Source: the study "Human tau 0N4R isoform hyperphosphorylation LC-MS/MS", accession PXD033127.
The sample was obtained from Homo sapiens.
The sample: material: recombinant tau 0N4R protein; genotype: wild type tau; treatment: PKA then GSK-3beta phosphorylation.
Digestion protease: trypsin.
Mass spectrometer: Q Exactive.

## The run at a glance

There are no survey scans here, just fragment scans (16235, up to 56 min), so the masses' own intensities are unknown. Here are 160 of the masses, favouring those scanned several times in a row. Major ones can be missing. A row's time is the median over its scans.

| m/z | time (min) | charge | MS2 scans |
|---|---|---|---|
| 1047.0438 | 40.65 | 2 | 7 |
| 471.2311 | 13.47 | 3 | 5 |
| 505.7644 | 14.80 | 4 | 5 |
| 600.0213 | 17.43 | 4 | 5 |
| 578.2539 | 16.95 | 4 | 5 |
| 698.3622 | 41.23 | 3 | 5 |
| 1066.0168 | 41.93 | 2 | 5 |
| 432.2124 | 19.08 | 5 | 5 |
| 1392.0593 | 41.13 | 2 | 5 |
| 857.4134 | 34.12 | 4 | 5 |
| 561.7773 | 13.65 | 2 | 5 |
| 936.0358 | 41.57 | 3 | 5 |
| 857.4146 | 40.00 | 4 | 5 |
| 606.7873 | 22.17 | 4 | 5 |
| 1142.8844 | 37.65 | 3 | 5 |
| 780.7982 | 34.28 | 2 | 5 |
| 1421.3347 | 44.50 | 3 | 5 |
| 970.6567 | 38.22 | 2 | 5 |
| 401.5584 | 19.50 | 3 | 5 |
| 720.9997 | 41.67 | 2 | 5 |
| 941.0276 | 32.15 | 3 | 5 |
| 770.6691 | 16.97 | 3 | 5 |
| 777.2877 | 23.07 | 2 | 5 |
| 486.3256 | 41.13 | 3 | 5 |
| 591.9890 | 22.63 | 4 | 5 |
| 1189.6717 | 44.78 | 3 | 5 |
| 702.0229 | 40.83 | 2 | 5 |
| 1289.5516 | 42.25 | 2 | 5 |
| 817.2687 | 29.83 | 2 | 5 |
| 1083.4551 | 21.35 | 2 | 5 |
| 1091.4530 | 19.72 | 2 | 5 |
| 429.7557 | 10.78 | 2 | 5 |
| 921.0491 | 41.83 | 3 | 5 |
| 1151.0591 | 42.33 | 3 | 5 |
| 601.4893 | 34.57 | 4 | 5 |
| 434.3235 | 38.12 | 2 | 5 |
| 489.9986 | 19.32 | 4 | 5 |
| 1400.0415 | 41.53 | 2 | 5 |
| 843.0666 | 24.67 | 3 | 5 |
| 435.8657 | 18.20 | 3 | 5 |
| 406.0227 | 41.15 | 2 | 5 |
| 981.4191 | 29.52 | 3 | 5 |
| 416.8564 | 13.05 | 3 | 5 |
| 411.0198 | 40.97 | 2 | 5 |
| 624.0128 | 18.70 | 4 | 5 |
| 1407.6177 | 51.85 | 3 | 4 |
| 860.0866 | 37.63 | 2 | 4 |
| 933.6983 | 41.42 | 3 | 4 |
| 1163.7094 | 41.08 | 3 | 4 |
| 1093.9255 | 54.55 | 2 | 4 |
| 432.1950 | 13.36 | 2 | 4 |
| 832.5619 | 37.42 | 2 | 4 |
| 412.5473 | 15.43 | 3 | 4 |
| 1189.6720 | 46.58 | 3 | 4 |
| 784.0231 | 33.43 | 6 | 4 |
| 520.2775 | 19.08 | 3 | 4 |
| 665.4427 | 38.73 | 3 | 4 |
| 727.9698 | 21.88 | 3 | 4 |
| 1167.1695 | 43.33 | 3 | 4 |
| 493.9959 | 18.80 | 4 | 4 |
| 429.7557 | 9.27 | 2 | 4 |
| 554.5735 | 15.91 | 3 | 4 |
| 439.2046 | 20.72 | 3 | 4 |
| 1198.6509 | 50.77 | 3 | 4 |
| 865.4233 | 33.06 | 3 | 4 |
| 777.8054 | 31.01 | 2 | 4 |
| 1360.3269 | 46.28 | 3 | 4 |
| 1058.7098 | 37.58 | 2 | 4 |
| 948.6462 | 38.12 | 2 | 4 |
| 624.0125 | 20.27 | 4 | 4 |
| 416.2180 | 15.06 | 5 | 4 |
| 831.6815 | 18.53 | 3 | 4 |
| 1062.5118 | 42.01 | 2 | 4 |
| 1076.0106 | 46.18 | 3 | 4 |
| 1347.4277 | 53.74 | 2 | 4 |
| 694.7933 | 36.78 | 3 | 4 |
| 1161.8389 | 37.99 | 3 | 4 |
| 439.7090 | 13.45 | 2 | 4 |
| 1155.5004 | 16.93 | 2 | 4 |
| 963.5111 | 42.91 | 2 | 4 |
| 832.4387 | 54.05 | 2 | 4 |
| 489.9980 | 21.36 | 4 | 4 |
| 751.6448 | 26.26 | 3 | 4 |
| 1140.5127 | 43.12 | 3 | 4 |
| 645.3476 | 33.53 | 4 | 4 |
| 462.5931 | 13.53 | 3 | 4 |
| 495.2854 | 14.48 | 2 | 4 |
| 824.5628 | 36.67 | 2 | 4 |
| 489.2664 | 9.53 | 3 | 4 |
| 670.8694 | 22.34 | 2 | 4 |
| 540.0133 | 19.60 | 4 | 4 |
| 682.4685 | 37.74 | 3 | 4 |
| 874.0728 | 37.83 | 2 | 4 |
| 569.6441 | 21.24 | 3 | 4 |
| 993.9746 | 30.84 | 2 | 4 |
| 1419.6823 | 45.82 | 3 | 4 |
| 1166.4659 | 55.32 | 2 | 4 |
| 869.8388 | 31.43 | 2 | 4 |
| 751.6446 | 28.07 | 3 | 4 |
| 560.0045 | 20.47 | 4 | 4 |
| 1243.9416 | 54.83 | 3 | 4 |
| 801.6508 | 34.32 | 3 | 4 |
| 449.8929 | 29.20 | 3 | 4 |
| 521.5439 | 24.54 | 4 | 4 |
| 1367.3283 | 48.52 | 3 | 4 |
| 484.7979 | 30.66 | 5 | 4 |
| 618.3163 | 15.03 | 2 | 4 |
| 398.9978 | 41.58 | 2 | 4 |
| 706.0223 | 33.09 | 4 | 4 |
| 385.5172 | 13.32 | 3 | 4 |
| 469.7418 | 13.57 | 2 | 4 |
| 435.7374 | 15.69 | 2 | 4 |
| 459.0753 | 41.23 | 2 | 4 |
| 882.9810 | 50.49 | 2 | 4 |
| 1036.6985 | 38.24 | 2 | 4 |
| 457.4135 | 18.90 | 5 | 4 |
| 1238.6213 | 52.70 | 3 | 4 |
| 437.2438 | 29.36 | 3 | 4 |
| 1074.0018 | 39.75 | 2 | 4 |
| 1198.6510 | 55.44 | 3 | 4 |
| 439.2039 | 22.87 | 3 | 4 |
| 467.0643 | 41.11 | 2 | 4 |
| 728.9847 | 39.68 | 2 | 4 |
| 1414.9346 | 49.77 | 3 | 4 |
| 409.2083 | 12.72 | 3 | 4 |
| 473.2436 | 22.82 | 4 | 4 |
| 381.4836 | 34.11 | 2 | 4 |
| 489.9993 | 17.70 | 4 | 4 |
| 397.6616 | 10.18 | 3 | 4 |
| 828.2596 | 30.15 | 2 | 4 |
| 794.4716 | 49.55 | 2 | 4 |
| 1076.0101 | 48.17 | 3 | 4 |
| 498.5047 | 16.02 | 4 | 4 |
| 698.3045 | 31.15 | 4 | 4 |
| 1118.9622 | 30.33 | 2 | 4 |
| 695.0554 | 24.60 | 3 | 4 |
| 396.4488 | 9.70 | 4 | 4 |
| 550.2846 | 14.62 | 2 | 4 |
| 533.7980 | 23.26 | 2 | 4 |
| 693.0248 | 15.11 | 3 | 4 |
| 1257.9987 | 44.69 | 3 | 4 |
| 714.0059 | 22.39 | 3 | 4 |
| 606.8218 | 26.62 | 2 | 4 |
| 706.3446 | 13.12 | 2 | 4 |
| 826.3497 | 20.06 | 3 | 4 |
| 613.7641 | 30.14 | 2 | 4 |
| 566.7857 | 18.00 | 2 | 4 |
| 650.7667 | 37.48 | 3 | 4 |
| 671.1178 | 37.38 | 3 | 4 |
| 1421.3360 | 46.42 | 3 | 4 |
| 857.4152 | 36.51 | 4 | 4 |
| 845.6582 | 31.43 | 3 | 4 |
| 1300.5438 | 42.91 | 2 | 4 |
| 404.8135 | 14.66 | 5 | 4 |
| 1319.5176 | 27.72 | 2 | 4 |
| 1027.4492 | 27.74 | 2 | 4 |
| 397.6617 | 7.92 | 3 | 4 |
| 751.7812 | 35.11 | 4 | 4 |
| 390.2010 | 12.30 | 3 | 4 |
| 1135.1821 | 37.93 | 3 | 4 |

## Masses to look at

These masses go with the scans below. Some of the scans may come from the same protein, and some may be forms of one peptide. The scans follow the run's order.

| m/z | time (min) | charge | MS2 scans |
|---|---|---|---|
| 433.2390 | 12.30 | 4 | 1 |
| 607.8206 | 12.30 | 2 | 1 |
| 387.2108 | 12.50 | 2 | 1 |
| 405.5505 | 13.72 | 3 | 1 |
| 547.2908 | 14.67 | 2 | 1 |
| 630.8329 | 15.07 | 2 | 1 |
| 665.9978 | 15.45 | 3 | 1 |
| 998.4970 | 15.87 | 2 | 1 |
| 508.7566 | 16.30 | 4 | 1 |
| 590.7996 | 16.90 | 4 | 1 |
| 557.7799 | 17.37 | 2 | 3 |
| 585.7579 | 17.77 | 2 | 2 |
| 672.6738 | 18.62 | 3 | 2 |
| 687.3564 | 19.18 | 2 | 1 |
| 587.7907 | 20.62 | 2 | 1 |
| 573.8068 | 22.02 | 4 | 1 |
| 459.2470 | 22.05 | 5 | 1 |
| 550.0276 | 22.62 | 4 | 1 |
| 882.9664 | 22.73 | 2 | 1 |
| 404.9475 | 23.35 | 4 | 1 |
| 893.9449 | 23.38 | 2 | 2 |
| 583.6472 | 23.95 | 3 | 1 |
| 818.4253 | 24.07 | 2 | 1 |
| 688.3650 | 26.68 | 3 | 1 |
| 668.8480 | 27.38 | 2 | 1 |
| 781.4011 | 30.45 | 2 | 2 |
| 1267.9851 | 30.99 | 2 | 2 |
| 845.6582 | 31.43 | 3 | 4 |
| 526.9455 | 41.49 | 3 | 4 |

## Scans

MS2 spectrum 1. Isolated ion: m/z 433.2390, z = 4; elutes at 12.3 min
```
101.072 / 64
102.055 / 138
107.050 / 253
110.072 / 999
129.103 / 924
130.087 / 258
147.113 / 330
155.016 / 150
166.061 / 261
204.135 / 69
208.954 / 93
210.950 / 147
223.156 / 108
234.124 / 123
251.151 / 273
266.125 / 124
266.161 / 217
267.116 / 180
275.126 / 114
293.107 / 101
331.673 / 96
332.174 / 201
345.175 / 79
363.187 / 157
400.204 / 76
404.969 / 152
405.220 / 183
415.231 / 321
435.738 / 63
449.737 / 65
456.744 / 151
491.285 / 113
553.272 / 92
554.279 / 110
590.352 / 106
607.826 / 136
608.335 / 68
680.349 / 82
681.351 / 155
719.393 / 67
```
Suggested sequence: IHHKPGGGQVEVKSEK (very high, 99%)
Annotation:
147.113 y1
363.187 y3
491.285 y4
590.352 y5
719.393 y6
607.826 y12++
404.969 y15++++
251.151 b2
456.744 b9++
129.103 y1-H2O
130.087 y1-NH3
345.175 y3-H2O
223.156 a2
101.072 Q immonium
102.055 E immonium
110.072 H immonium
405.220 y15++++ iso1

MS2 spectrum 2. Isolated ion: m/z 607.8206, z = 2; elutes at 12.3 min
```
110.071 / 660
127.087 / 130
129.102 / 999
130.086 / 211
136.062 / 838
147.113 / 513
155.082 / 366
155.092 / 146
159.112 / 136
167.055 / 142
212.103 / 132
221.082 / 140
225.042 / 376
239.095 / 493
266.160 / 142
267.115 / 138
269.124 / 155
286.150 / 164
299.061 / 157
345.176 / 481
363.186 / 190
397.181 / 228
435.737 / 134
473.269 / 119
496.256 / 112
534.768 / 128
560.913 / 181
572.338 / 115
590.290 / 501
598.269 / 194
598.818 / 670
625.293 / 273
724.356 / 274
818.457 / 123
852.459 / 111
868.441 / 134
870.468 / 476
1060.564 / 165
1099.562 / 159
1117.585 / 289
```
Suggested sequence: PGGGQVEVKSEK (very high, 99%)
Annotation:
147.113 y1
363.186 y3
818.457 y7
1060.564 y10
1117.585 y11
155.082 b2
212.103 b3
269.124 b4
397.181 b5
496.256 b6
625.293 b7
724.356 b8
852.459 b9
534.768 b11++
129.102 y1-H2O
130.086 y1-NH3
345.176 y3-H2O
473.269 y4-H2O
572.338 y5-H2O
1099.562 y11-H2O
127.087 a2
598.818 precursor-H2O++

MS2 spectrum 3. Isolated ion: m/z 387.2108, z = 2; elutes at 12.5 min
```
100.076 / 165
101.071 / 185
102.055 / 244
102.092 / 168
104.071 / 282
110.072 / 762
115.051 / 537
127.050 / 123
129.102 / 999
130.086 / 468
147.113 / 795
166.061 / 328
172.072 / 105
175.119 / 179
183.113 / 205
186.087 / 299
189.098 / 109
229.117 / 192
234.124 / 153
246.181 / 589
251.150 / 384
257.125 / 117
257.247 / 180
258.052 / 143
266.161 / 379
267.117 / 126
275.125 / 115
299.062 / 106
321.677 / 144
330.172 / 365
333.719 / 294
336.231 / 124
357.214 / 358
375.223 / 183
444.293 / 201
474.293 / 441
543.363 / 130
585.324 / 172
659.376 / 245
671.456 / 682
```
Suggested sequence: GGGQVEVK (very high, 99%)
Annotation:
147.113 y1
246.181 y2
375.223 y3
474.293 y4
659.376 y6
115.051 b2
172.072 b3
129.102 y1-H2O
130.086 y1-NH3
357.214 y3-H2O
585.324 y5-NH3
321.677 y6-NH3++
101.071 Q immonium
102.055 E immonium

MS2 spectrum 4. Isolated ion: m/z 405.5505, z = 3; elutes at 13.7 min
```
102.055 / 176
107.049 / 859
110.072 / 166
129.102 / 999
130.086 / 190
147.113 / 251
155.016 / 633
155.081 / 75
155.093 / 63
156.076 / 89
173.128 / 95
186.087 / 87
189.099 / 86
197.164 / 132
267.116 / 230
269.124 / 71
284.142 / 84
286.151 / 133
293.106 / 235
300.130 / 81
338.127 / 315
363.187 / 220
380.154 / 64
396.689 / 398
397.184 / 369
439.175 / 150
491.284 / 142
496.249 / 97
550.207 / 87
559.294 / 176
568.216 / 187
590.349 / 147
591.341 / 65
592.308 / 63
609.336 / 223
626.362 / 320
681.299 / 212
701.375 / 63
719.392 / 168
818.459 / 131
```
The same neutral mass as scan 2, in a different charge state. Recurring here: that scan's b2, b4, b5, b6, y1, y3 and y7.
Suggested sequence: PGGGQVEVKSEK (very high, 99%)
Annotation:
147.113 y1
363.187 y3
491.284 y4
590.349 y5
719.392 y6
818.459 y7
559.294 y11++
155.081 b2
269.124 b4
397.184 b5
496.249 b6
129.102 y1-H2O
130.086 y1-NH3
701.375 y6-H2O
380.154 b5-NH3
300.130 int(GGGQ)
102.055 E immonium

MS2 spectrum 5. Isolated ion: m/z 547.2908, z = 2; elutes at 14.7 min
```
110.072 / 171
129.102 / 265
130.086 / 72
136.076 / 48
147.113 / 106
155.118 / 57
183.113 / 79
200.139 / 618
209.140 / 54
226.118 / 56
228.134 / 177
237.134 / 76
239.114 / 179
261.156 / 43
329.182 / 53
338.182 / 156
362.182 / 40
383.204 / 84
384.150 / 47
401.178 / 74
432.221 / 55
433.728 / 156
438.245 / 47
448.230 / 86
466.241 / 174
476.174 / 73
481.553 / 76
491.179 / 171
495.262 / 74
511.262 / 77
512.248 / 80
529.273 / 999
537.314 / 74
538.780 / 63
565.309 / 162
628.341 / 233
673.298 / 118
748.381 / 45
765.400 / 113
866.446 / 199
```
Suggested sequence: NITHVPGGGNK (very high, 99%)
Annotation:
147.113 y1
261.156 y2
432.221 y5
529.273 y6
628.341 y7
765.400 y8
383.204 y8++
866.446 y9
433.728 y9++
228.134 b2
329.182 b3
466.241 b4
565.309 b5
129.102 y1-H2O
130.086 y1-NH3
512.248 y6-NH3
448.230 b4-H2O
200.139 a2
438.245 a4
537.314 a5
538.780 precursor-NH3++
209.140 int(HV-CO)
237.134 int(HV)
239.114 int(TH)
338.182 int(THV)
110.072 H immonium

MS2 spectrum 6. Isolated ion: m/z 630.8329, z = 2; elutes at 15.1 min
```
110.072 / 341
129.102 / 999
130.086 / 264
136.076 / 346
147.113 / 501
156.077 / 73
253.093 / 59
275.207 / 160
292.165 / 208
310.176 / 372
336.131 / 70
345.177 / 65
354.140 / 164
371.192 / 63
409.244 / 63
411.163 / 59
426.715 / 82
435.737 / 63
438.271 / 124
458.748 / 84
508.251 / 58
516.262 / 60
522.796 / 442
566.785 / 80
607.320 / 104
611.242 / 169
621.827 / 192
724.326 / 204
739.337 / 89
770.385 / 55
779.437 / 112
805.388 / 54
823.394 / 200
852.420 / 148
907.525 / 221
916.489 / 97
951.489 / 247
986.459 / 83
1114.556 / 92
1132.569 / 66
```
Suggested sequence: KTDHGAEIVYK (very high, 99%)
Annotation:
147.113 y1
310.176 y2
409.244 y3
779.437 y7
916.489 y8
458.748 y8++
516.262 y9++
1132.569 y10
566.785 y10++
345.177 b3
739.337 b7
852.420 b8
426.715 b8++
951.489 b9
1114.556 b10
129.102 y1-H2O
130.086 y1-NH3
292.165 y2-H2O
621.827 precursor-H2O++
253.093 int(DH)
336.131 int(TDH-H2O)
354.140 int(TDH)
371.192 int(GAEI)
411.163 int(TDHG)
110.072 H immonium
136.076 Y immonium

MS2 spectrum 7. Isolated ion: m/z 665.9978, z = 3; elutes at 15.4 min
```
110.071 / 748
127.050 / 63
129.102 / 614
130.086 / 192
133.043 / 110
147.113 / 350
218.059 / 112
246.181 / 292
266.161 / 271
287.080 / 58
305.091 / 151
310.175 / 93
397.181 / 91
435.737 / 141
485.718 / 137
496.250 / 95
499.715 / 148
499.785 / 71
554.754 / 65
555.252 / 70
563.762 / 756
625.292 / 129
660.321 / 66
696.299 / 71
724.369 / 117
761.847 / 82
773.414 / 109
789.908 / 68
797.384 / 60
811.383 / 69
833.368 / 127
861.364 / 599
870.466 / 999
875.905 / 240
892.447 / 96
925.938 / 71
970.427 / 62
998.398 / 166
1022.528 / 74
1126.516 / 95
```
Suggested sequence: no reliable match

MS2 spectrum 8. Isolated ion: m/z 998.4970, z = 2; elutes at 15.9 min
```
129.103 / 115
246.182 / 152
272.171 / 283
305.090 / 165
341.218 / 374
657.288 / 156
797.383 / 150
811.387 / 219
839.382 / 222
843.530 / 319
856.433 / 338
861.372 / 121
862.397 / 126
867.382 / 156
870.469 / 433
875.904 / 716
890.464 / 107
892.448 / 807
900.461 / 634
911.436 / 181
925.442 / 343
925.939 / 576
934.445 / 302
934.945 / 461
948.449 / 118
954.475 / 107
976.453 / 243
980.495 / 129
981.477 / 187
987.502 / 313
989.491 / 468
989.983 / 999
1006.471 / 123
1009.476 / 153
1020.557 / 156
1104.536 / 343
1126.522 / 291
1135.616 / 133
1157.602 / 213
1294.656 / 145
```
Suggested sequence: C[Carbamidomethyl]GSLGNIHHKPGGGQVEVK with a sodium ion in place of a proton (+21.982 Da) (unlocalised) (low, 40%)
Annotation:
246.182 y2
892.448 y9
1020.557 y10
1157.602 y11
1294.656 y12
305.090 b3
839.382 b8
976.453 b9
1104.536 b10
875.904 b17++
925.442 b18++
129.103 y1-H2O
867.382 b17-NH3++
811.387 a8
948.449 a9
989.491 precursor-H2O++
989.983 precursor-NH3++
925.939 b18++ iso1

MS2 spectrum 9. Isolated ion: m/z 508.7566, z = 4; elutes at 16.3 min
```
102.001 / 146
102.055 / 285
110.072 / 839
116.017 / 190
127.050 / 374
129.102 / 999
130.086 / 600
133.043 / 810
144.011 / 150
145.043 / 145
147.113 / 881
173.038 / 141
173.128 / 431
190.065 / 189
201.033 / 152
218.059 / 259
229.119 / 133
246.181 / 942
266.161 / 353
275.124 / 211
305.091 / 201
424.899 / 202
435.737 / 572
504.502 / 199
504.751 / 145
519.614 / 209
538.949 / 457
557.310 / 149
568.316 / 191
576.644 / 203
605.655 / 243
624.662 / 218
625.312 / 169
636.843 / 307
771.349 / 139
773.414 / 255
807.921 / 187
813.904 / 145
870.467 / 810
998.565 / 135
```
Suggested sequence: no peptide assigned

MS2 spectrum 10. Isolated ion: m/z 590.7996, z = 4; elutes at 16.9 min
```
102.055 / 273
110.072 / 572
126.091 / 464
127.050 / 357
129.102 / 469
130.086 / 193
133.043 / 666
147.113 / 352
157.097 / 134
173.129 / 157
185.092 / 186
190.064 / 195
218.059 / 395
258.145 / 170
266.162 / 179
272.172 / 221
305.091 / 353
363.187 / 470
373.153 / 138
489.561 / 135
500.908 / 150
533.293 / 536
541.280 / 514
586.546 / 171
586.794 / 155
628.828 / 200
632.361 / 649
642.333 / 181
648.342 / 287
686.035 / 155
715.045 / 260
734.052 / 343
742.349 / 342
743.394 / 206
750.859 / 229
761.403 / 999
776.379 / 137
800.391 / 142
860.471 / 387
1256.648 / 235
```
Suggested sequence: C[Carbamidomethyl]GSLGNIHHKPGGGQVEVK[Acetyl]SEK (high, 90%)
Annotation:
147.113 y1
363.187 y3
533.293 y4
632.361 y5
761.403 y6
860.471 y7
1256.648 y12
628.828 y12++
648.342 y18+++
686.035 y19+++
715.045 y20+++
734.052 y21+++
218.059 b2
305.091 b3
750.859 b15++
500.908 b15+++
800.391 b16++
129.102 y1-H2O
130.086 y1-NH3
258.145 y2-H2O
743.394 y6-H2O
742.349 b15-NH3++
133.043 a1
190.064 a2
586.546 precursor-NH3++++
266.162 int(HK)
102.055 E immonium
110.072 H immonium
126.091 K(ac)-NH3 immonium
586.794 precursor-NH3++++ iso1

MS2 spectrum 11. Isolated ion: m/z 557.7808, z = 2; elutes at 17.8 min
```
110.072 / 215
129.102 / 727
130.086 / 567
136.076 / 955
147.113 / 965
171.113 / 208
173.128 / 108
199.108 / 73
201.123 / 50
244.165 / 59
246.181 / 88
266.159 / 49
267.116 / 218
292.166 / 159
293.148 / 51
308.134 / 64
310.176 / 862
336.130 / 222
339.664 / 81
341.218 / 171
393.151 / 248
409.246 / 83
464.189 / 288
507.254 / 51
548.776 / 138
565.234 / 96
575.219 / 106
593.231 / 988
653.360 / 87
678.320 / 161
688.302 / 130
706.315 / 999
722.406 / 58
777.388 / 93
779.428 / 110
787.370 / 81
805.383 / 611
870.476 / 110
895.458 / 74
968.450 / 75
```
Relative to scan 6, this peptide measures about 146.10 Da lighter. Shared peaks include scan 6's y1, y2, y3 and y7. Shifted by that mass: that scan's b7 to 593.231 (b6 here), b8 to 706.315 (b7 here), b9 to 805.383 (b8 here), b10 to 968.450 (b9 here).
Suggested sequence: TD[Dehydrated]HGAEIVYK (moderate, 80%) or T[Dehydrated]DHGAEIVYK (very low, 5%)
Annotation for the leading candidate:
147.113 y1
310.176 y2
409.246 y3
722.406 y6
779.428 y7
507.254 y9++
336.130 b3
393.151 b4
464.189 b5
593.231 b6
706.315 b7
805.383 b8
968.450 b9
129.102 y1-H2O
130.086 y1-NH3
292.166 y2-H2O
293.148 y2-NH3
575.219 b6-H2O
688.302 b7-H2O
787.370 b8-H2O
308.134 a3
565.234 a6
678.320 a7
777.388 a8
548.776 precursor-H2O++
110.072 H immonium
136.076 Y immonium

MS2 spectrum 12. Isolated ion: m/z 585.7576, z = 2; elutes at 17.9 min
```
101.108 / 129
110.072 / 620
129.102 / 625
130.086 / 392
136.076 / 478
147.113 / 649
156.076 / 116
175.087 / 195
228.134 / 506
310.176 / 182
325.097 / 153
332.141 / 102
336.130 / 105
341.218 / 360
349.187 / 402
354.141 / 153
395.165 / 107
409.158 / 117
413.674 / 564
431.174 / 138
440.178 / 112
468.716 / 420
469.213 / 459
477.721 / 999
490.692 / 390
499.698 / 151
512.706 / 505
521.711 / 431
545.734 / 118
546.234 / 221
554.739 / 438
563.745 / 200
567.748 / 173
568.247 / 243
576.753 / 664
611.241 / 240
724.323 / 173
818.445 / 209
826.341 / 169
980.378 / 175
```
Suggested sequence: TDHGAEIVYK with a calcium ion in place of two protons (+37.947 Da) (unlocalised) (high, 90%)
Annotation:
147.113 y1
310.176 y2
477.721 y8++
354.141 b3
325.097 b6++
431.174 b8++
512.706 b9++
129.102 y1-H2O
130.086 y1-NH3
468.716 y8-H2O++
336.130 b3-H2O
576.753 precursor-H2O++
101.108 K immonium
110.072 H immonium
136.076 Y immonium

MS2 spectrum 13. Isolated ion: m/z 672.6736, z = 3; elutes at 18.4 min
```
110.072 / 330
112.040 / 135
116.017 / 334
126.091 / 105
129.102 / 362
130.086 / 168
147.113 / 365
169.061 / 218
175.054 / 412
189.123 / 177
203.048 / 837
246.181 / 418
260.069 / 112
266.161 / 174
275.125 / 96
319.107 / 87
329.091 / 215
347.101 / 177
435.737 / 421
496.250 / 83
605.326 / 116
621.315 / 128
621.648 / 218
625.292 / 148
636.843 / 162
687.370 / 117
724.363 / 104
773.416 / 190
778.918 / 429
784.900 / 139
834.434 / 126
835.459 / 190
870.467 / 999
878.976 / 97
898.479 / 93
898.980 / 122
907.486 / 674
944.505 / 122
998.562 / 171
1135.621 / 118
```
Suggested sequence: [Acetyl]-C[Carbamidomethyl]GSLGNIHHKPGGGQVEVK (high, 90%)
Annotation:
147.113 y1
246.181 y2
773.416 y8
870.467 y9
435.737 y9++
998.562 y10
1135.621 y11
636.843 y12++
778.918 y15++
835.459 y16++
878.976 y17++
907.486 y18++
605.326 y18+++
203.048 b1
260.069 b2
347.101 b3
129.102 y1-H2O
130.086 y1-NH3
898.479 y18-H2O++
898.980 y18-NH3++
329.091 b3-H2O
175.054 a1
319.107 a3
266.161 int(HK)
275.125 int(HH)
496.250 int(PGGGQV)
110.072 H immonium

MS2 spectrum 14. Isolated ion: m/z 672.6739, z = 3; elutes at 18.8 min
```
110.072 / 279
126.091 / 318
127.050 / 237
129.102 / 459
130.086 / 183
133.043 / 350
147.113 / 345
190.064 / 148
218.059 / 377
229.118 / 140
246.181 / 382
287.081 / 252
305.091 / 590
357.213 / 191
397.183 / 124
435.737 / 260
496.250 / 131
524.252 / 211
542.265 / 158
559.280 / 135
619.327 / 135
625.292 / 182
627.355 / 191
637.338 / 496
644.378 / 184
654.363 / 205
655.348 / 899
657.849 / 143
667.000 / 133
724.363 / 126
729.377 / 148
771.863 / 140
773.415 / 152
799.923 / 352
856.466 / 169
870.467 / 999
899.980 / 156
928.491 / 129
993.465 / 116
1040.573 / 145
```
The same precursor as scan 13 and at about the same time. A modification may sit on another residue here, which would move the fragments between the two sites. Recurring here: scan 13's y1, y2, y8, y9 and y9++.
Suggested sequence: C[Carbamidomethyl]GSLGNIHHK[Acetyl]PGGGQVEVK (high, 90%)
Annotation:
147.113 y1
246.181 y2
773.415 y8
870.467 y9
435.737 y9++
1040.573 y10
657.849 y12++
799.923 y15++
856.466 y16++
899.980 y17++
928.491 y18++
619.327 y18+++
218.059 b2
305.091 b3
771.863 b15++
129.102 y1-H2O
130.086 y1-NH3
357.213 y3-H2O
287.081 b3-H2O
133.043 a1
190.064 a2
667.000 precursor-NH3+++
229.118 int(VE)
397.183 int(PGGGQ)
496.250 int(PGGGQV)
110.072 H immonium
126.091 K(ac)-NH3 immonium

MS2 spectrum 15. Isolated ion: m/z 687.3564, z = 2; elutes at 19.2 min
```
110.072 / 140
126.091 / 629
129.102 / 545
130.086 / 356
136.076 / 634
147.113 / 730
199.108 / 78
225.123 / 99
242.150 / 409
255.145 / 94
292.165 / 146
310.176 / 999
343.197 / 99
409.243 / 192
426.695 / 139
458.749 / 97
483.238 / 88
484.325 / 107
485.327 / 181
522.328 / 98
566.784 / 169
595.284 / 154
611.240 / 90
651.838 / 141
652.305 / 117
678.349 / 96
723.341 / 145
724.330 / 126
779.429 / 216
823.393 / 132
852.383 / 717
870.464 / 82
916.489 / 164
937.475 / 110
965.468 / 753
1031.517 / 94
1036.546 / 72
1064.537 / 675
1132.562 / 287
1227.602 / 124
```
Relative to scan 6, the neutral mass is about 113.05 Da heavier. Shared peaks include that scan's y1, y2, y3, y7, y8, y8++, y10 and y10++. Shifted by that mass, divided by the ion's charge: scan 6's b7 to 852.383 (b8 here), b8 to 965.468 (b9 here), b8++ to 483.238 (b9++ here), b9 to 1064.537 (b10 here), b10 to 1227.602 (b11 here).
Suggested sequence: AK[Acetyl]TDHGAEIVYK (low, 55%) or [Acetyl]-AKTDHGAEIVYK (very low, 30%)
Annotation for the leading candidate:
147.113 y1
310.176 y2
409.243 y3
522.328 y4
779.429 y7
916.489 y8
458.749 y8++
1031.517 y9
1132.562 y10
566.784 y10++
651.838 y11++
242.150 b2
343.197 b3
595.284 b5
652.305 b6
723.341 b7
852.383 b8
426.695 b8++
965.468 b9
483.238 b9++
1064.537 b10
1227.602 b11
129.102 y1-H2O
130.086 y1-NH3
292.165 y2-H2O
225.123 b2-NH3
937.475 a9
1036.546 a10
678.349 precursor-H2O++
110.072 H immonium
126.091 K(ac)-NH3 immonium
136.076 Y immonium

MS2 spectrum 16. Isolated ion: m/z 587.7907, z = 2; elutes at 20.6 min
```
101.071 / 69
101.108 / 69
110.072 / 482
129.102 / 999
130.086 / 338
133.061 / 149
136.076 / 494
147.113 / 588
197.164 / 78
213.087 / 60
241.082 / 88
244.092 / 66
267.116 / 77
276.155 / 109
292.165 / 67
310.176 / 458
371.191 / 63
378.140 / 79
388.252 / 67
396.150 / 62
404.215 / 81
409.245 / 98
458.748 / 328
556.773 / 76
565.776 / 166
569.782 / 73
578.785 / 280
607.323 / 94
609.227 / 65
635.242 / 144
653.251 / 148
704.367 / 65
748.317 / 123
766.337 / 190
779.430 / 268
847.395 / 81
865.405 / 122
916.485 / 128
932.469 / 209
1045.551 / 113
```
Against scan 6, the neutral mass is about 86.08 Da lighter. Shared peaks include scan 6's y1, y2, y3, y7, y8 and y8++. Moved by the same mass: scan 6's b7 to 653.251 (b6 here), b8 to 766.337 (b7 here), b9 to 865.405 (b8 here).
Suggested sequence: [Acetyl]-TDHGAEIVYK (moderate, 80%)
Annotation:
147.113 y1
310.176 y2
409.245 y3
779.430 y7
916.485 y8
458.748 y8++
396.150 b3
653.251 b6
766.337 b7
865.405 b8
129.102 y1-H2O
130.086 y1-NH3
292.165 y2-H2O
241.082 b2-H2O
378.140 b3-H2O
635.242 b6-H2O
847.395 b8-H2O
578.785 precursor-H2O++
371.191 int(GAEI)
101.108 K immonium
110.072 H immonium
136.076 Y immonium

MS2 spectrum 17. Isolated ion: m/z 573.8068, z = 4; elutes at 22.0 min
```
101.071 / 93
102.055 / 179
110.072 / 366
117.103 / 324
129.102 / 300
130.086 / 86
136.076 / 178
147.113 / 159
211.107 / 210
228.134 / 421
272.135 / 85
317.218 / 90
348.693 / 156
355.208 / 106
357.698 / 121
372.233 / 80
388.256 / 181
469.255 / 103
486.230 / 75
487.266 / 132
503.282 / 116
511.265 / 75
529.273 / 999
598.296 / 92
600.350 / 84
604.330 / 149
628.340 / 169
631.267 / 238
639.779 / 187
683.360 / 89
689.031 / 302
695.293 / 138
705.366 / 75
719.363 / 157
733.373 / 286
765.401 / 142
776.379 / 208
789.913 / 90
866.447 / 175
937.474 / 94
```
Against scan 5, the neutral mass is about 1198.63 Da heavier. Shared peaks include scan 5's y1, y6, y7, y8 and y9.
Suggested sequence: DRVQSKIGSLDNITHVPGGGNK (high, 90%)
Annotation:
147.113 y1
529.273 y6
628.340 y7
765.401 y8
866.447 y9
733.373 y15++
789.913 y16++
272.135 b2
357.698 b6++
129.102 y1-H2O
130.086 y1-NH3
348.693 b6-H2O++
705.366 b13-NH3++
101.071 Q immonium
110.072 H immonium
Probably co-isolated: KDQGGYTMHQDQEGDTDAGLK (4+, m/z 574.25): y3 317.218, y4 388.256, b5 486.230, y5 503.282, y6 604.330, y8 776.379

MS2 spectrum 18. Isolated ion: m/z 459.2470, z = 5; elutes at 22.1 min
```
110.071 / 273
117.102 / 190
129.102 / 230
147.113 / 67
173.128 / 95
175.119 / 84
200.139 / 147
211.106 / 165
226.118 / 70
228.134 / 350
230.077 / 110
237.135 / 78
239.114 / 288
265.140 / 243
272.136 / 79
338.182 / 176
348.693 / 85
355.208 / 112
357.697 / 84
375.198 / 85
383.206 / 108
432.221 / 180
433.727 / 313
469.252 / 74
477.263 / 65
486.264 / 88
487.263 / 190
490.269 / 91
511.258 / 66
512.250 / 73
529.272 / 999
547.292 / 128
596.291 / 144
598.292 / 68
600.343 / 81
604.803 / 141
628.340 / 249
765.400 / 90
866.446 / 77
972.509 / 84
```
The same neutral mass as scan 17, at another charge and at about the same time. Shared peaks include scan 17's b2, b6++, y1, y6, y7, y8 and y9.
Suggested sequence: DRVQSKIGSLDNITHVPGGGNK (very high, 99%)
Annotation:
147.113 y1
375.198 y4
432.221 y5
529.272 y6
265.140 y6++
628.340 y7
765.400 y8
383.206 y8++
866.446 y9
433.727 y9++
490.269 y10++
547.292 y11++
604.803 y12++
272.136 b2
357.697 b6++
486.264 b9++
129.102 y1-H2O
512.250 y6-NH3
596.291 y12-NH3++
348.693 b6-H2O++
477.263 b9-H2O++
200.139 int(VQ-CO)
228.134 int(VQ)
230.077 int(DN)
237.135 int(HV)
239.114 int(TH)
338.182 int(THV)
110.071 H immonium

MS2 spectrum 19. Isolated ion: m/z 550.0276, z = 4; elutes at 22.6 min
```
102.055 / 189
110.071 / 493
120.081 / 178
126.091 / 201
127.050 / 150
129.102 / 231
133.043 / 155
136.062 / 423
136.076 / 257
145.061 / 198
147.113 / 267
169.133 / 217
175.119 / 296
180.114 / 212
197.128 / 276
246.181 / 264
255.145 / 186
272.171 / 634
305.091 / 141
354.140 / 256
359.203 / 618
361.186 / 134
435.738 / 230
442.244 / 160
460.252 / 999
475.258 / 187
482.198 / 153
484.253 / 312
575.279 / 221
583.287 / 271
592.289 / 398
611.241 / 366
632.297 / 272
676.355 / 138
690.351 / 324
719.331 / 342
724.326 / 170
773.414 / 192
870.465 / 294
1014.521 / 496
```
Suggested sequence: TDHGAEIVYKS[Dehydrated]PVVSGDTSPR (high, 85%)
Annotation:
175.119 y1
272.171 y2
359.203 y3
460.252 y4
575.279 y5
632.297 y6
719.331 y7
1014.521 y10
354.140 b3
482.198 b5
611.241 b6
724.326 b7
592.289 b11++
690.351 b13++
255.145 y2-NH3
442.244 y4-H2O
583.287 b11-H2O++
127.050 int(SG-H2O)
145.061 int(SG)
169.133 int(PV-CO)
197.128 int(PV)
361.186 int(YKS[Dehydrated])
102.055 E immonium
110.071 H immonium
136.076 Y immonium

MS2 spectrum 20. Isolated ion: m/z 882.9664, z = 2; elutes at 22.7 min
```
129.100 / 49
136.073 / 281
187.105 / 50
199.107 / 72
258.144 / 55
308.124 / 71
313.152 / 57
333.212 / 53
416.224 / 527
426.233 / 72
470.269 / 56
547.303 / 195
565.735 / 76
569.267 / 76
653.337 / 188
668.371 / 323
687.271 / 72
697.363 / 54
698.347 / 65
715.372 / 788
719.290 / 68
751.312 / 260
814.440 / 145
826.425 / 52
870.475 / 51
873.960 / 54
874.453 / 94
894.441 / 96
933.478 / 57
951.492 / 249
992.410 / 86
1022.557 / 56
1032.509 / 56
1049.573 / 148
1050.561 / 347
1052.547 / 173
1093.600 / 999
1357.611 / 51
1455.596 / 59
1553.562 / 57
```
Suggested sequence: IGSLDNITHVPGGGNK[Carboxymethyl]K (low, 40%)
Annotation:
333.212 y2
715.372 y7
1052.547 y10
826.425 y16++
258.144 b3
814.440 b8
951.492 b9
1050.561 b10
698.347 y7-NH3
933.478 b9-H2O
1022.557 a10
873.960 precursor-H2O++
874.453 precursor-NH3++
569.267 int(PGGGNK[Carboxymethyl])

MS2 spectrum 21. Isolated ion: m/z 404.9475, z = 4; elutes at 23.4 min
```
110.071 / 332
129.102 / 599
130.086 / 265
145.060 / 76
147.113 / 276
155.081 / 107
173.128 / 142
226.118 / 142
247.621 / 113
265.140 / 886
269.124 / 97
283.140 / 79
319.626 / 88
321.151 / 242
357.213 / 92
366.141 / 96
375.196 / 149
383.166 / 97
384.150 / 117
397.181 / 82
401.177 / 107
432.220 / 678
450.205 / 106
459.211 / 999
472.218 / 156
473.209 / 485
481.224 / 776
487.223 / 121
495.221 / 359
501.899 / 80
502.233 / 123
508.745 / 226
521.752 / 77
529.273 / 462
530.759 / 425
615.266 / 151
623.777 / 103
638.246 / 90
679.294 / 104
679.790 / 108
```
Relative to scan 5, this peptide measures about 523.19 Da heavier. Shared peaks include scan 5's y1, y5 and y6.
Suggested sequence: IGSLDNITHVPGGGNK with a calcium ion in place of two protons (+37.947 Da) (unlocalised) (high, 90%)
Annotation:
147.113 y1
375.196 y4
432.220 y5
529.273 y6
265.140 y6++
623.777 y12++
501.899 y15+++
638.246 b6
495.221 b9++
129.102 y1-H2O
130.086 y1-NH3
615.266 y12-NH3++
269.124 int(PGGG)
383.166 int(PGGGN)
110.071 H immonium
502.233 y15+++ iso1

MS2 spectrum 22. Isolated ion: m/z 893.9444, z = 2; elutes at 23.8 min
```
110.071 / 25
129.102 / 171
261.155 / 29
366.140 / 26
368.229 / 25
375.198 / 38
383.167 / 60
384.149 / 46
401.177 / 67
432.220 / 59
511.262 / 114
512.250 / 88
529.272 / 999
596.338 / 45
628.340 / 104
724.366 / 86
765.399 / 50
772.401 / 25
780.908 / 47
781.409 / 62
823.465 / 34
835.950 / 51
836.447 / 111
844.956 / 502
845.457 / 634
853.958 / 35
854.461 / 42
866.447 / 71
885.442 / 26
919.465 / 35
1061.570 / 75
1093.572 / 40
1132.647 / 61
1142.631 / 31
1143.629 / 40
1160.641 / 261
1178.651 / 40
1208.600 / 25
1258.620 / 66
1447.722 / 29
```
Compared with scan 17, this peptide measures about 505.32 Da lighter. The peaks in common include scan 17's y6, y7, y8 and y9.
Suggested sequence: KIGS[Phospho]LDNITHVPGGGNK (very high, 99%)
Annotation:
261.155 y2
375.198 y4
432.220 y5
529.272 y6
628.340 y7
765.399 y8
866.447 y9
1093.572 y11
1208.600 y12
1258.620 b11
129.102 y1-H2O
512.250 y6-NH3
1447.722 y15-H3PO4
724.366 y15-H3PO4++
780.908 y16-H3PO4++
368.229 b4-H3PO4
596.338 b6-H3PO4
823.465 b8-H3PO4
1061.570 b10-H3PO4
1160.641 b11-H3PO4
844.956 precursor-H3PO4++
383.167 int(PGGGN)
110.071 H immonium
781.409 y16-H3PO4++ iso1
845.457 precursor-H3PO4++ iso1

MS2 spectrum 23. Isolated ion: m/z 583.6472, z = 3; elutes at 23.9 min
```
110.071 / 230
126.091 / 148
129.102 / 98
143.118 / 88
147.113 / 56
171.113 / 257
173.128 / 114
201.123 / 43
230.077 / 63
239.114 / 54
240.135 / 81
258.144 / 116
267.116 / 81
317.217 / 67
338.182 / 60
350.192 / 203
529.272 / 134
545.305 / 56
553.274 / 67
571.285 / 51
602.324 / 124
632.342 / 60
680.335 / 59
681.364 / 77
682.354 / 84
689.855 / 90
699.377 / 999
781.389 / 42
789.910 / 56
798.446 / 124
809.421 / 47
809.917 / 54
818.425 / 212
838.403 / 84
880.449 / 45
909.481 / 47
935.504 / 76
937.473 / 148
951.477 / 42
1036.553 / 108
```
Suggested sequence: IGSLDNITHVPGGGNK[Acetyl]K (high, 90%)
Annotation:
147.113 y1
317.217 y2
545.305 y5
602.324 y6
699.377 y7
350.192 y7++
798.446 y8
935.504 y9
1036.553 y10
632.342 y12++
689.855 y13++
789.910 y15++
818.425 y16++
171.113 b2
258.144 b3
129.102 y1-H2O
682.354 y7-NH3
809.421 y16-H2O++
809.917 y16-NH3++
240.135 b3-H2O
143.118 a2
173.128 int(SL-CO)
201.123 int(SL)
230.077 int(DN)
239.114 int(TH)
338.182 int(THV)
553.274 int(PGGGNK[Acetyl])
110.071 H immonium
126.091 K(ac)-NH3 immonium

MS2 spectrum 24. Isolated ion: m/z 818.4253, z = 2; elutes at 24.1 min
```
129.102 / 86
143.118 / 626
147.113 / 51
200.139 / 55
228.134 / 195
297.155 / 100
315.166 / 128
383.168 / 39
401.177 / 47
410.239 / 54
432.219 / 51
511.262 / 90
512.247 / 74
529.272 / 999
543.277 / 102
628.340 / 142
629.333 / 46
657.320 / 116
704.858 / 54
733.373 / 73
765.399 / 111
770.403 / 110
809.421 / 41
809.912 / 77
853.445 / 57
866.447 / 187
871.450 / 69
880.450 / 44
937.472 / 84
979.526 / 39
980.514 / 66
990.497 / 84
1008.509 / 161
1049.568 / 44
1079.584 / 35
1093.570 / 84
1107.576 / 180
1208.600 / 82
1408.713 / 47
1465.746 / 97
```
Against scan 21, the neutral mass is about 19.08 Da heavier. Recurring here: that scan's y1, y5 and y6. Moved by the same mass: scan 21's b6 to 657.320.
Suggested sequence: [Carbamidomethyl]-IGSLDNITHVPGGGNK (high, 85%)
Annotation:
147.113 y1
432.219 y5
529.272 y6
628.340 y7
765.399 y8
866.447 y9
979.526 y10
1093.570 y11
1208.600 y12
1408.713 y14
704.858 y14++
1465.746 y15
733.373 y15++
228.134 b2
315.166 b3
543.277 b5
657.320 b6
770.403 b7
871.450 b8
1008.509 b9
1107.576 b10
129.102 y1-H2O
512.247 y6-NH3
297.155 b3-H2O
410.239 b4-H2O
853.445 b8-H2O
990.497 b9-H2O
143.118 a1
200.139 a2
980.514 a9
1079.584 a10
809.421 precursor-H2O++
809.912 precursor-NH3++
383.168 int(PGGGN)

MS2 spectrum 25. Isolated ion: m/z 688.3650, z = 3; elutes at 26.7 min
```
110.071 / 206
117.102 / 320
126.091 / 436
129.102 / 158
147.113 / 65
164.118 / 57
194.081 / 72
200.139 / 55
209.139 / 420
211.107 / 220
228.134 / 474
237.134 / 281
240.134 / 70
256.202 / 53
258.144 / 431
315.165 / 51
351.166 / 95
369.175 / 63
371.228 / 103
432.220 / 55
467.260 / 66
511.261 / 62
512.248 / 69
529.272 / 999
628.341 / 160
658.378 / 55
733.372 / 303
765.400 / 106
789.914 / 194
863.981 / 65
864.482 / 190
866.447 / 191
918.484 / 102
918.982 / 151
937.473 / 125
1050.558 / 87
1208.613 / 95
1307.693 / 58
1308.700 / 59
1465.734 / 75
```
Against scan 17, the neutral mass is about 229.12 Da lighter. Recurring here: that scan's y1, y6, y7, y8, y9, y15++ and y16++.
Suggested sequence: VQSK[Acetyl]IGSLDNITHVPGGGNK (high, 90%)
Annotation:
147.113 y1
432.220 y5
529.272 y6
628.341 y7
765.400 y8
866.447 y9
1465.734 y15
733.372 y15++
789.914 y16++
918.484 y18++
228.134 b2
315.165 b3
129.102 y1-H2O
512.248 y6-NH3
211.107 b2-NH3
467.260 b4-H2O
200.139 a2
209.139 int(HV-CO)
237.134 int(HV)
240.134 int(SK[Acetyl]-H2O)
258.144 int(SK[Acetyl])
371.228 int(SK[Acetyl]I)
110.071 H immonium
126.091 K(ac)-NH3 immonium
918.982 y18++ iso1

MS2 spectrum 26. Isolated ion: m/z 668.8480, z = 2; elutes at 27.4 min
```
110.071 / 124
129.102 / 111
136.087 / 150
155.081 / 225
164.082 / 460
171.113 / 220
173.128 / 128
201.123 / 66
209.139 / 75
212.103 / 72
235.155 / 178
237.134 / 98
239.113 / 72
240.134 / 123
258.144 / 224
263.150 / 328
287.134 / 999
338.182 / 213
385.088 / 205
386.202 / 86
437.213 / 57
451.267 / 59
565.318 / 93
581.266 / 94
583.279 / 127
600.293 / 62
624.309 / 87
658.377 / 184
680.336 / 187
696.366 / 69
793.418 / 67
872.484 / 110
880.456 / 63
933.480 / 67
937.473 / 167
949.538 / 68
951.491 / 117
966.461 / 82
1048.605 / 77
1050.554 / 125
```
Relative to scan 23, the neutral mass is about 412.24 Da lighter. Shared peaks include that scan's b2 and b3. Moved by the same mass: that scan's y7 to 287.134 (y4 here), y8 to 386.202 (y5 here), y10 to 624.309 (y7 here).
Suggested sequence: IGSLDNITHVPGGG (very high, 99%)
Annotation:
287.134 y4
386.202 y5
624.309 y7
966.461 y10
171.113 b2
258.144 b3
600.293 b6
951.491 b9
1050.554 b10
240.134 b3-H2O
933.480 b9-H2O
155.081 int(PG)
173.128 int(SL-CO)
201.123 int(SL)
209.139 int(HV-CO)
212.103 int(PGG)
237.134 int(HV)
239.113 int(TH)
338.182 int(THV)
451.267 int(ITHV)
110.071 H immonium

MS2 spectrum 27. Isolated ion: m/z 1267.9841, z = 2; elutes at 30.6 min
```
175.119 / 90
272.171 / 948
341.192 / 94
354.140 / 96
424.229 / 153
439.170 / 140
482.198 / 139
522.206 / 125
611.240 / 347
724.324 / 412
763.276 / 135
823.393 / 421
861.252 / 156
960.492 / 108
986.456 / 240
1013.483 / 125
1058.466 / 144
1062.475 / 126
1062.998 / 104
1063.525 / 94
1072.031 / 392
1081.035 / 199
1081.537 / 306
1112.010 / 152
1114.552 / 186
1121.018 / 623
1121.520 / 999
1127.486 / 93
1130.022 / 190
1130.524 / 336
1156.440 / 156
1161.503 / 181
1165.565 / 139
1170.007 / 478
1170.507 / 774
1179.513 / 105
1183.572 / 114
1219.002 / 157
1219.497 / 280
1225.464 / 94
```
Against scan 19, this peptide measures about 337.87 Da heavier. Recurring here: that scan's b3, b5, b6, b7, y1 and y2.
Suggested sequence: TDHGAEIVYKS[Phospho]PVVS[Phospho]GDT[Phospho]S[Phospho]PR (very high, 98%)
Annotation:
175.119 y1
272.171 y2
439.170 y3
354.140 b3
482.198 b5
611.240 b6
724.324 b7
823.393 b8
986.456 b9
1114.552 b10
341.192 y3-H3PO4
522.206 y4-H3PO4
861.252 y7-H3PO4
1156.440 y10-H3PO4
1183.572 b11-H3PO4
1219.002 precursor-H3PO4++
1219.497 precursor-H3PO4++ iso1

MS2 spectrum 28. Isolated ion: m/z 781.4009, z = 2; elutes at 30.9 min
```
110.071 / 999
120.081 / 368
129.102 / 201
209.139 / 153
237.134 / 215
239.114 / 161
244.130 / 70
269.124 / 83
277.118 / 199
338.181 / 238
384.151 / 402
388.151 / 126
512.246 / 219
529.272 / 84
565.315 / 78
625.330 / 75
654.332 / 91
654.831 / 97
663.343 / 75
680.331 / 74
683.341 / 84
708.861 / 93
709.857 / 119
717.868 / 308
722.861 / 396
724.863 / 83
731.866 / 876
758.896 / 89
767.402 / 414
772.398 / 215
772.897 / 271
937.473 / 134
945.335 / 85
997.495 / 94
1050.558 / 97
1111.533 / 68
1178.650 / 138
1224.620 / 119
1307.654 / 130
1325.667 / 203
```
Suggested sequence: IGSLDNITHVPGGGN[Ammonia-loss]K (very low, 30%)
Annotation:
244.130 y2
512.246 y6
724.863 y15++
1050.558 b10
129.102 y1-H2O
772.398 precursor-H2O++
772.897 precursor-NH3++
269.124 int(PGGG)
338.181 int(THV)
110.071 H immonium

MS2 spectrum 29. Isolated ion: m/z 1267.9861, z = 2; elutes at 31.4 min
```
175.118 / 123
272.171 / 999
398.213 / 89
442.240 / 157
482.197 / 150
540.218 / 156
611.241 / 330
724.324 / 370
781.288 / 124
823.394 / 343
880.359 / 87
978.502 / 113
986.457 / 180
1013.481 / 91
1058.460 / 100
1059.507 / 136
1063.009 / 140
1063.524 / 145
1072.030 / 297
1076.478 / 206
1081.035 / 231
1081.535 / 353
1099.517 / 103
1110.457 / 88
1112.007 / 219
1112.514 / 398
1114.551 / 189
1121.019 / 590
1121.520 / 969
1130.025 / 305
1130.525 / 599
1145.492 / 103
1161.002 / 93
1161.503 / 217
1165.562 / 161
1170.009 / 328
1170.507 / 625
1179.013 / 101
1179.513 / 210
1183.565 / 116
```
Suggested sequence: unknown

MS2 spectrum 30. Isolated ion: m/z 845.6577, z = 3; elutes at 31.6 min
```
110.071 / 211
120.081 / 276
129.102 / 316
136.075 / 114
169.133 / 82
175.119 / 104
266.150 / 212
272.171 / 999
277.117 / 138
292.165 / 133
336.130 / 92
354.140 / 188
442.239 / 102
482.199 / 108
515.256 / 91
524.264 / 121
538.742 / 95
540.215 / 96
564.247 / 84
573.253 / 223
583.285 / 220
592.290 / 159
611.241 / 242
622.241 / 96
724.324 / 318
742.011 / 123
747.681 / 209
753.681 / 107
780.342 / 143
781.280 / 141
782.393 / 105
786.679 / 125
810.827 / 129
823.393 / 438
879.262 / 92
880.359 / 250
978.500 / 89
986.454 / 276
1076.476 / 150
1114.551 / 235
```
Suggested sequence: no reliable match

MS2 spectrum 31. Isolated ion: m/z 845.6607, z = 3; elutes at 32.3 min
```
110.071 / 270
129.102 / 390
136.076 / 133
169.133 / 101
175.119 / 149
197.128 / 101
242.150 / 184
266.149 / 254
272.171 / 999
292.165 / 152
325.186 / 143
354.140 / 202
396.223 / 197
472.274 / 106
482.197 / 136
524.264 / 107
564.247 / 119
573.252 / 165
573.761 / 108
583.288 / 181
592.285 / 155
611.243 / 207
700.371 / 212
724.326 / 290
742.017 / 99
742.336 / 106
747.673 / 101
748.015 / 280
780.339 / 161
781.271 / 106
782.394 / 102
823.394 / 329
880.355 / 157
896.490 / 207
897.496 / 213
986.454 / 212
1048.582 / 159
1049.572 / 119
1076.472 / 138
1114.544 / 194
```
Suggested sequence: TDHGAEIVY[Phospho]KS[Phospho]PVVS[Phospho]GDTS[Phospho]PR (very low, 25%) or TDHGAEIVYKS[Phospho]PVVS[Phospho]GDT[Phospho]S[Phospho]PR (very low, 25%) or TDHGAEIVY[Phospho]KS[Phospho]PVVSGDT[Phospho]S[Phospho]PR (very low, 10%)
Annotation for the leading candidate:
175.119 y1
272.171 y2
354.140 b3
482.197 b5
611.243 b6
724.326 b7
823.394 b8
880.355 y8-H3PO4
1076.472 y10-H3PO4
110.071 H immonium
136.076 Y immonium

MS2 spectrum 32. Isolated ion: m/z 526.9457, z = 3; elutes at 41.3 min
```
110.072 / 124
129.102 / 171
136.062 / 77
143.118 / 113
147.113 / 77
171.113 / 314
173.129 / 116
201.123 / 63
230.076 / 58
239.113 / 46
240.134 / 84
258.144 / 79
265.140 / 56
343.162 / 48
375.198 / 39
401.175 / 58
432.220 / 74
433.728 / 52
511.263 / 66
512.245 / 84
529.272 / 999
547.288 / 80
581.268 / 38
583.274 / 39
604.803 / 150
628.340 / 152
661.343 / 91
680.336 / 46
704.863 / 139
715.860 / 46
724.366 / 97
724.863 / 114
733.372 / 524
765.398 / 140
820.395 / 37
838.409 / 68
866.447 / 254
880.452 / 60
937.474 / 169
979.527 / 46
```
Against scan 24, this peptide measures about 57.02 Da lighter. The peaks in common include that scan's y5, y6, y7, y8, y9, y10, y14++ and y15++. Moved by the same mass: that scan's b2 to 171.113, b3 to 258.144.
Suggested sequence: IGSLDNITHVPGGGNK (very high, 99%)
Annotation:
147.113 y1
375.198 y4
432.220 y5
529.272 y6
265.140 y6++
628.340 y7
765.398 y8
866.447 y9
433.728 y9++
979.527 y10
547.288 y11++
604.803 y12++
661.343 y13++
704.863 y14++
733.372 y15++
171.113 b2
258.144 b3
129.102 y1-H2O
512.245 y6-NH3
724.366 y15-H2O++
724.863 y15-NH3++
240.134 b3-H2O
583.274 b6-NH3
143.118 a2
173.129 int(SL-CO)
201.123 int(SL)
230.076 int(DN)
239.113 int(TH)
343.162 int(LDN)
110.072 H immonium

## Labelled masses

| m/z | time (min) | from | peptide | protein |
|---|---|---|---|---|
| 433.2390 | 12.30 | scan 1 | IHHKPGGGQVEVKSEK | MAPT |
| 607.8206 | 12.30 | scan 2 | PGGGQVEVKSEK | MAPT |
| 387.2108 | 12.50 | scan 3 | GGGQVEVK | MAPT |
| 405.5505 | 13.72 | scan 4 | PGGGQVEVKSEK | MAPT |
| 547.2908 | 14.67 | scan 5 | NITHVPGGGNK | MAPT |
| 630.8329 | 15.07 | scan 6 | KTDHGAEIVYK | MAPT |
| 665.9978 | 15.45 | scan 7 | unlabelled | - |
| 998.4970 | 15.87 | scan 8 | C[Carbamidomethyl]GSLGNIHHKPGGGQVEVK + a sodium ion in place of a proton (+21.982 Da) (site open) (only a guess) | MAPT, if the peptide is right |
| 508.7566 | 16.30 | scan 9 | unlabelled | - |
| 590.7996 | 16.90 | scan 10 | C[Carbamidomethyl]GSLGNIHHKPGGGQVEVK[Acetyl]SEK | MAPT |
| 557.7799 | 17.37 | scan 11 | TD[Dehydrated]HGAEIVYK (site uncertain) | MAPT |
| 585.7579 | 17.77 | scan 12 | TDHGAEIVYK plus a calcium ion in place of two protons (+37.947 Da), site not determined | MAPT |
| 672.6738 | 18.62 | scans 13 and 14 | [Acetyl]-C[Carbamidomethyl]GSLGNIHHKPGGGQVEVK | MAPT |
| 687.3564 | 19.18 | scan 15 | AK[Acetyl]TDHGAEIVYK (site uncertain) | MAPT |
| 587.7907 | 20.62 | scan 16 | [Acetyl]-TDHGAEIVYK (uncertain) | MAPT, if the peptide is right |
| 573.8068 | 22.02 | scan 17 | DRVQSKIGSLDNITHVPGGGNK | MAPT |
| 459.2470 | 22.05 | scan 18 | DRVQSKIGSLDNITHVPGGGNK | MAPT |
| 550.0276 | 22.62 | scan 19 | TDHGAEIVYKS[Dehydrated]PVVSGDTSPR | MAPT |
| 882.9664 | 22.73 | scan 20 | IGSLDNITHVPGGGNK[Carboxymethyl]K (only a guess) | MAPT, if the peptide is right |
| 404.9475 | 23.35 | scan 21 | IGSLDNITHVPGGGNK, carrying a calcium ion in place of two protons (+37.947 Da) at an undetermined site | MAPT |
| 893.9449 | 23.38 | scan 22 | KIGS[Phospho]LDNITHVPGGGNK | MAPT |
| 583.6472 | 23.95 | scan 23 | IGSLDNITHVPGGGNK[Acetyl]K | MAPT |
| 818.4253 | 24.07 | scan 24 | [Carbamidomethyl]-IGSLDNITHVPGGGNK | MAPT |
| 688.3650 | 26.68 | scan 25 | VQSK[Acetyl]IGSLDNITHVPGGGNK | MAPT |
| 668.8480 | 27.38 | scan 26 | IGSLDNITHVPGGG | MAPT |
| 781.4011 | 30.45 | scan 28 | IGSLDNITHVPGGGN[Ammonia-loss]K (only a guess) | MAPT, if the peptide is right |
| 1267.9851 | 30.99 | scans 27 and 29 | TDHGAEIVYKS[Phospho]PVVS[Phospho]GDT[Phospho]S[Phospho]PR | MAPT |
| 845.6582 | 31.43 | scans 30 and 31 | TDHGAEIVY[Phospho]KS[Phospho]PVVS[Phospho]GDTS[Phospho]PR (only a guess) | MAPT, if the peptide is right |
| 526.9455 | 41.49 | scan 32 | IGSLDNITHVPGGGNK | MAPT |

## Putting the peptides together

- Scans 1, 2, 3, 4, 5, 6, 10, 11, 12, 13, 14, 15, 17, 18, 19, 21, 22, 23, 24, 25, 26, 27 and 32: 16 peptides of Microtubule-associated protein tau (MAPT, P10636). These scans cover residues 639-660, 665-687 and 701-723 of its 758 residues. Scans 8, 16, 20, 28 and 31 may belong here too.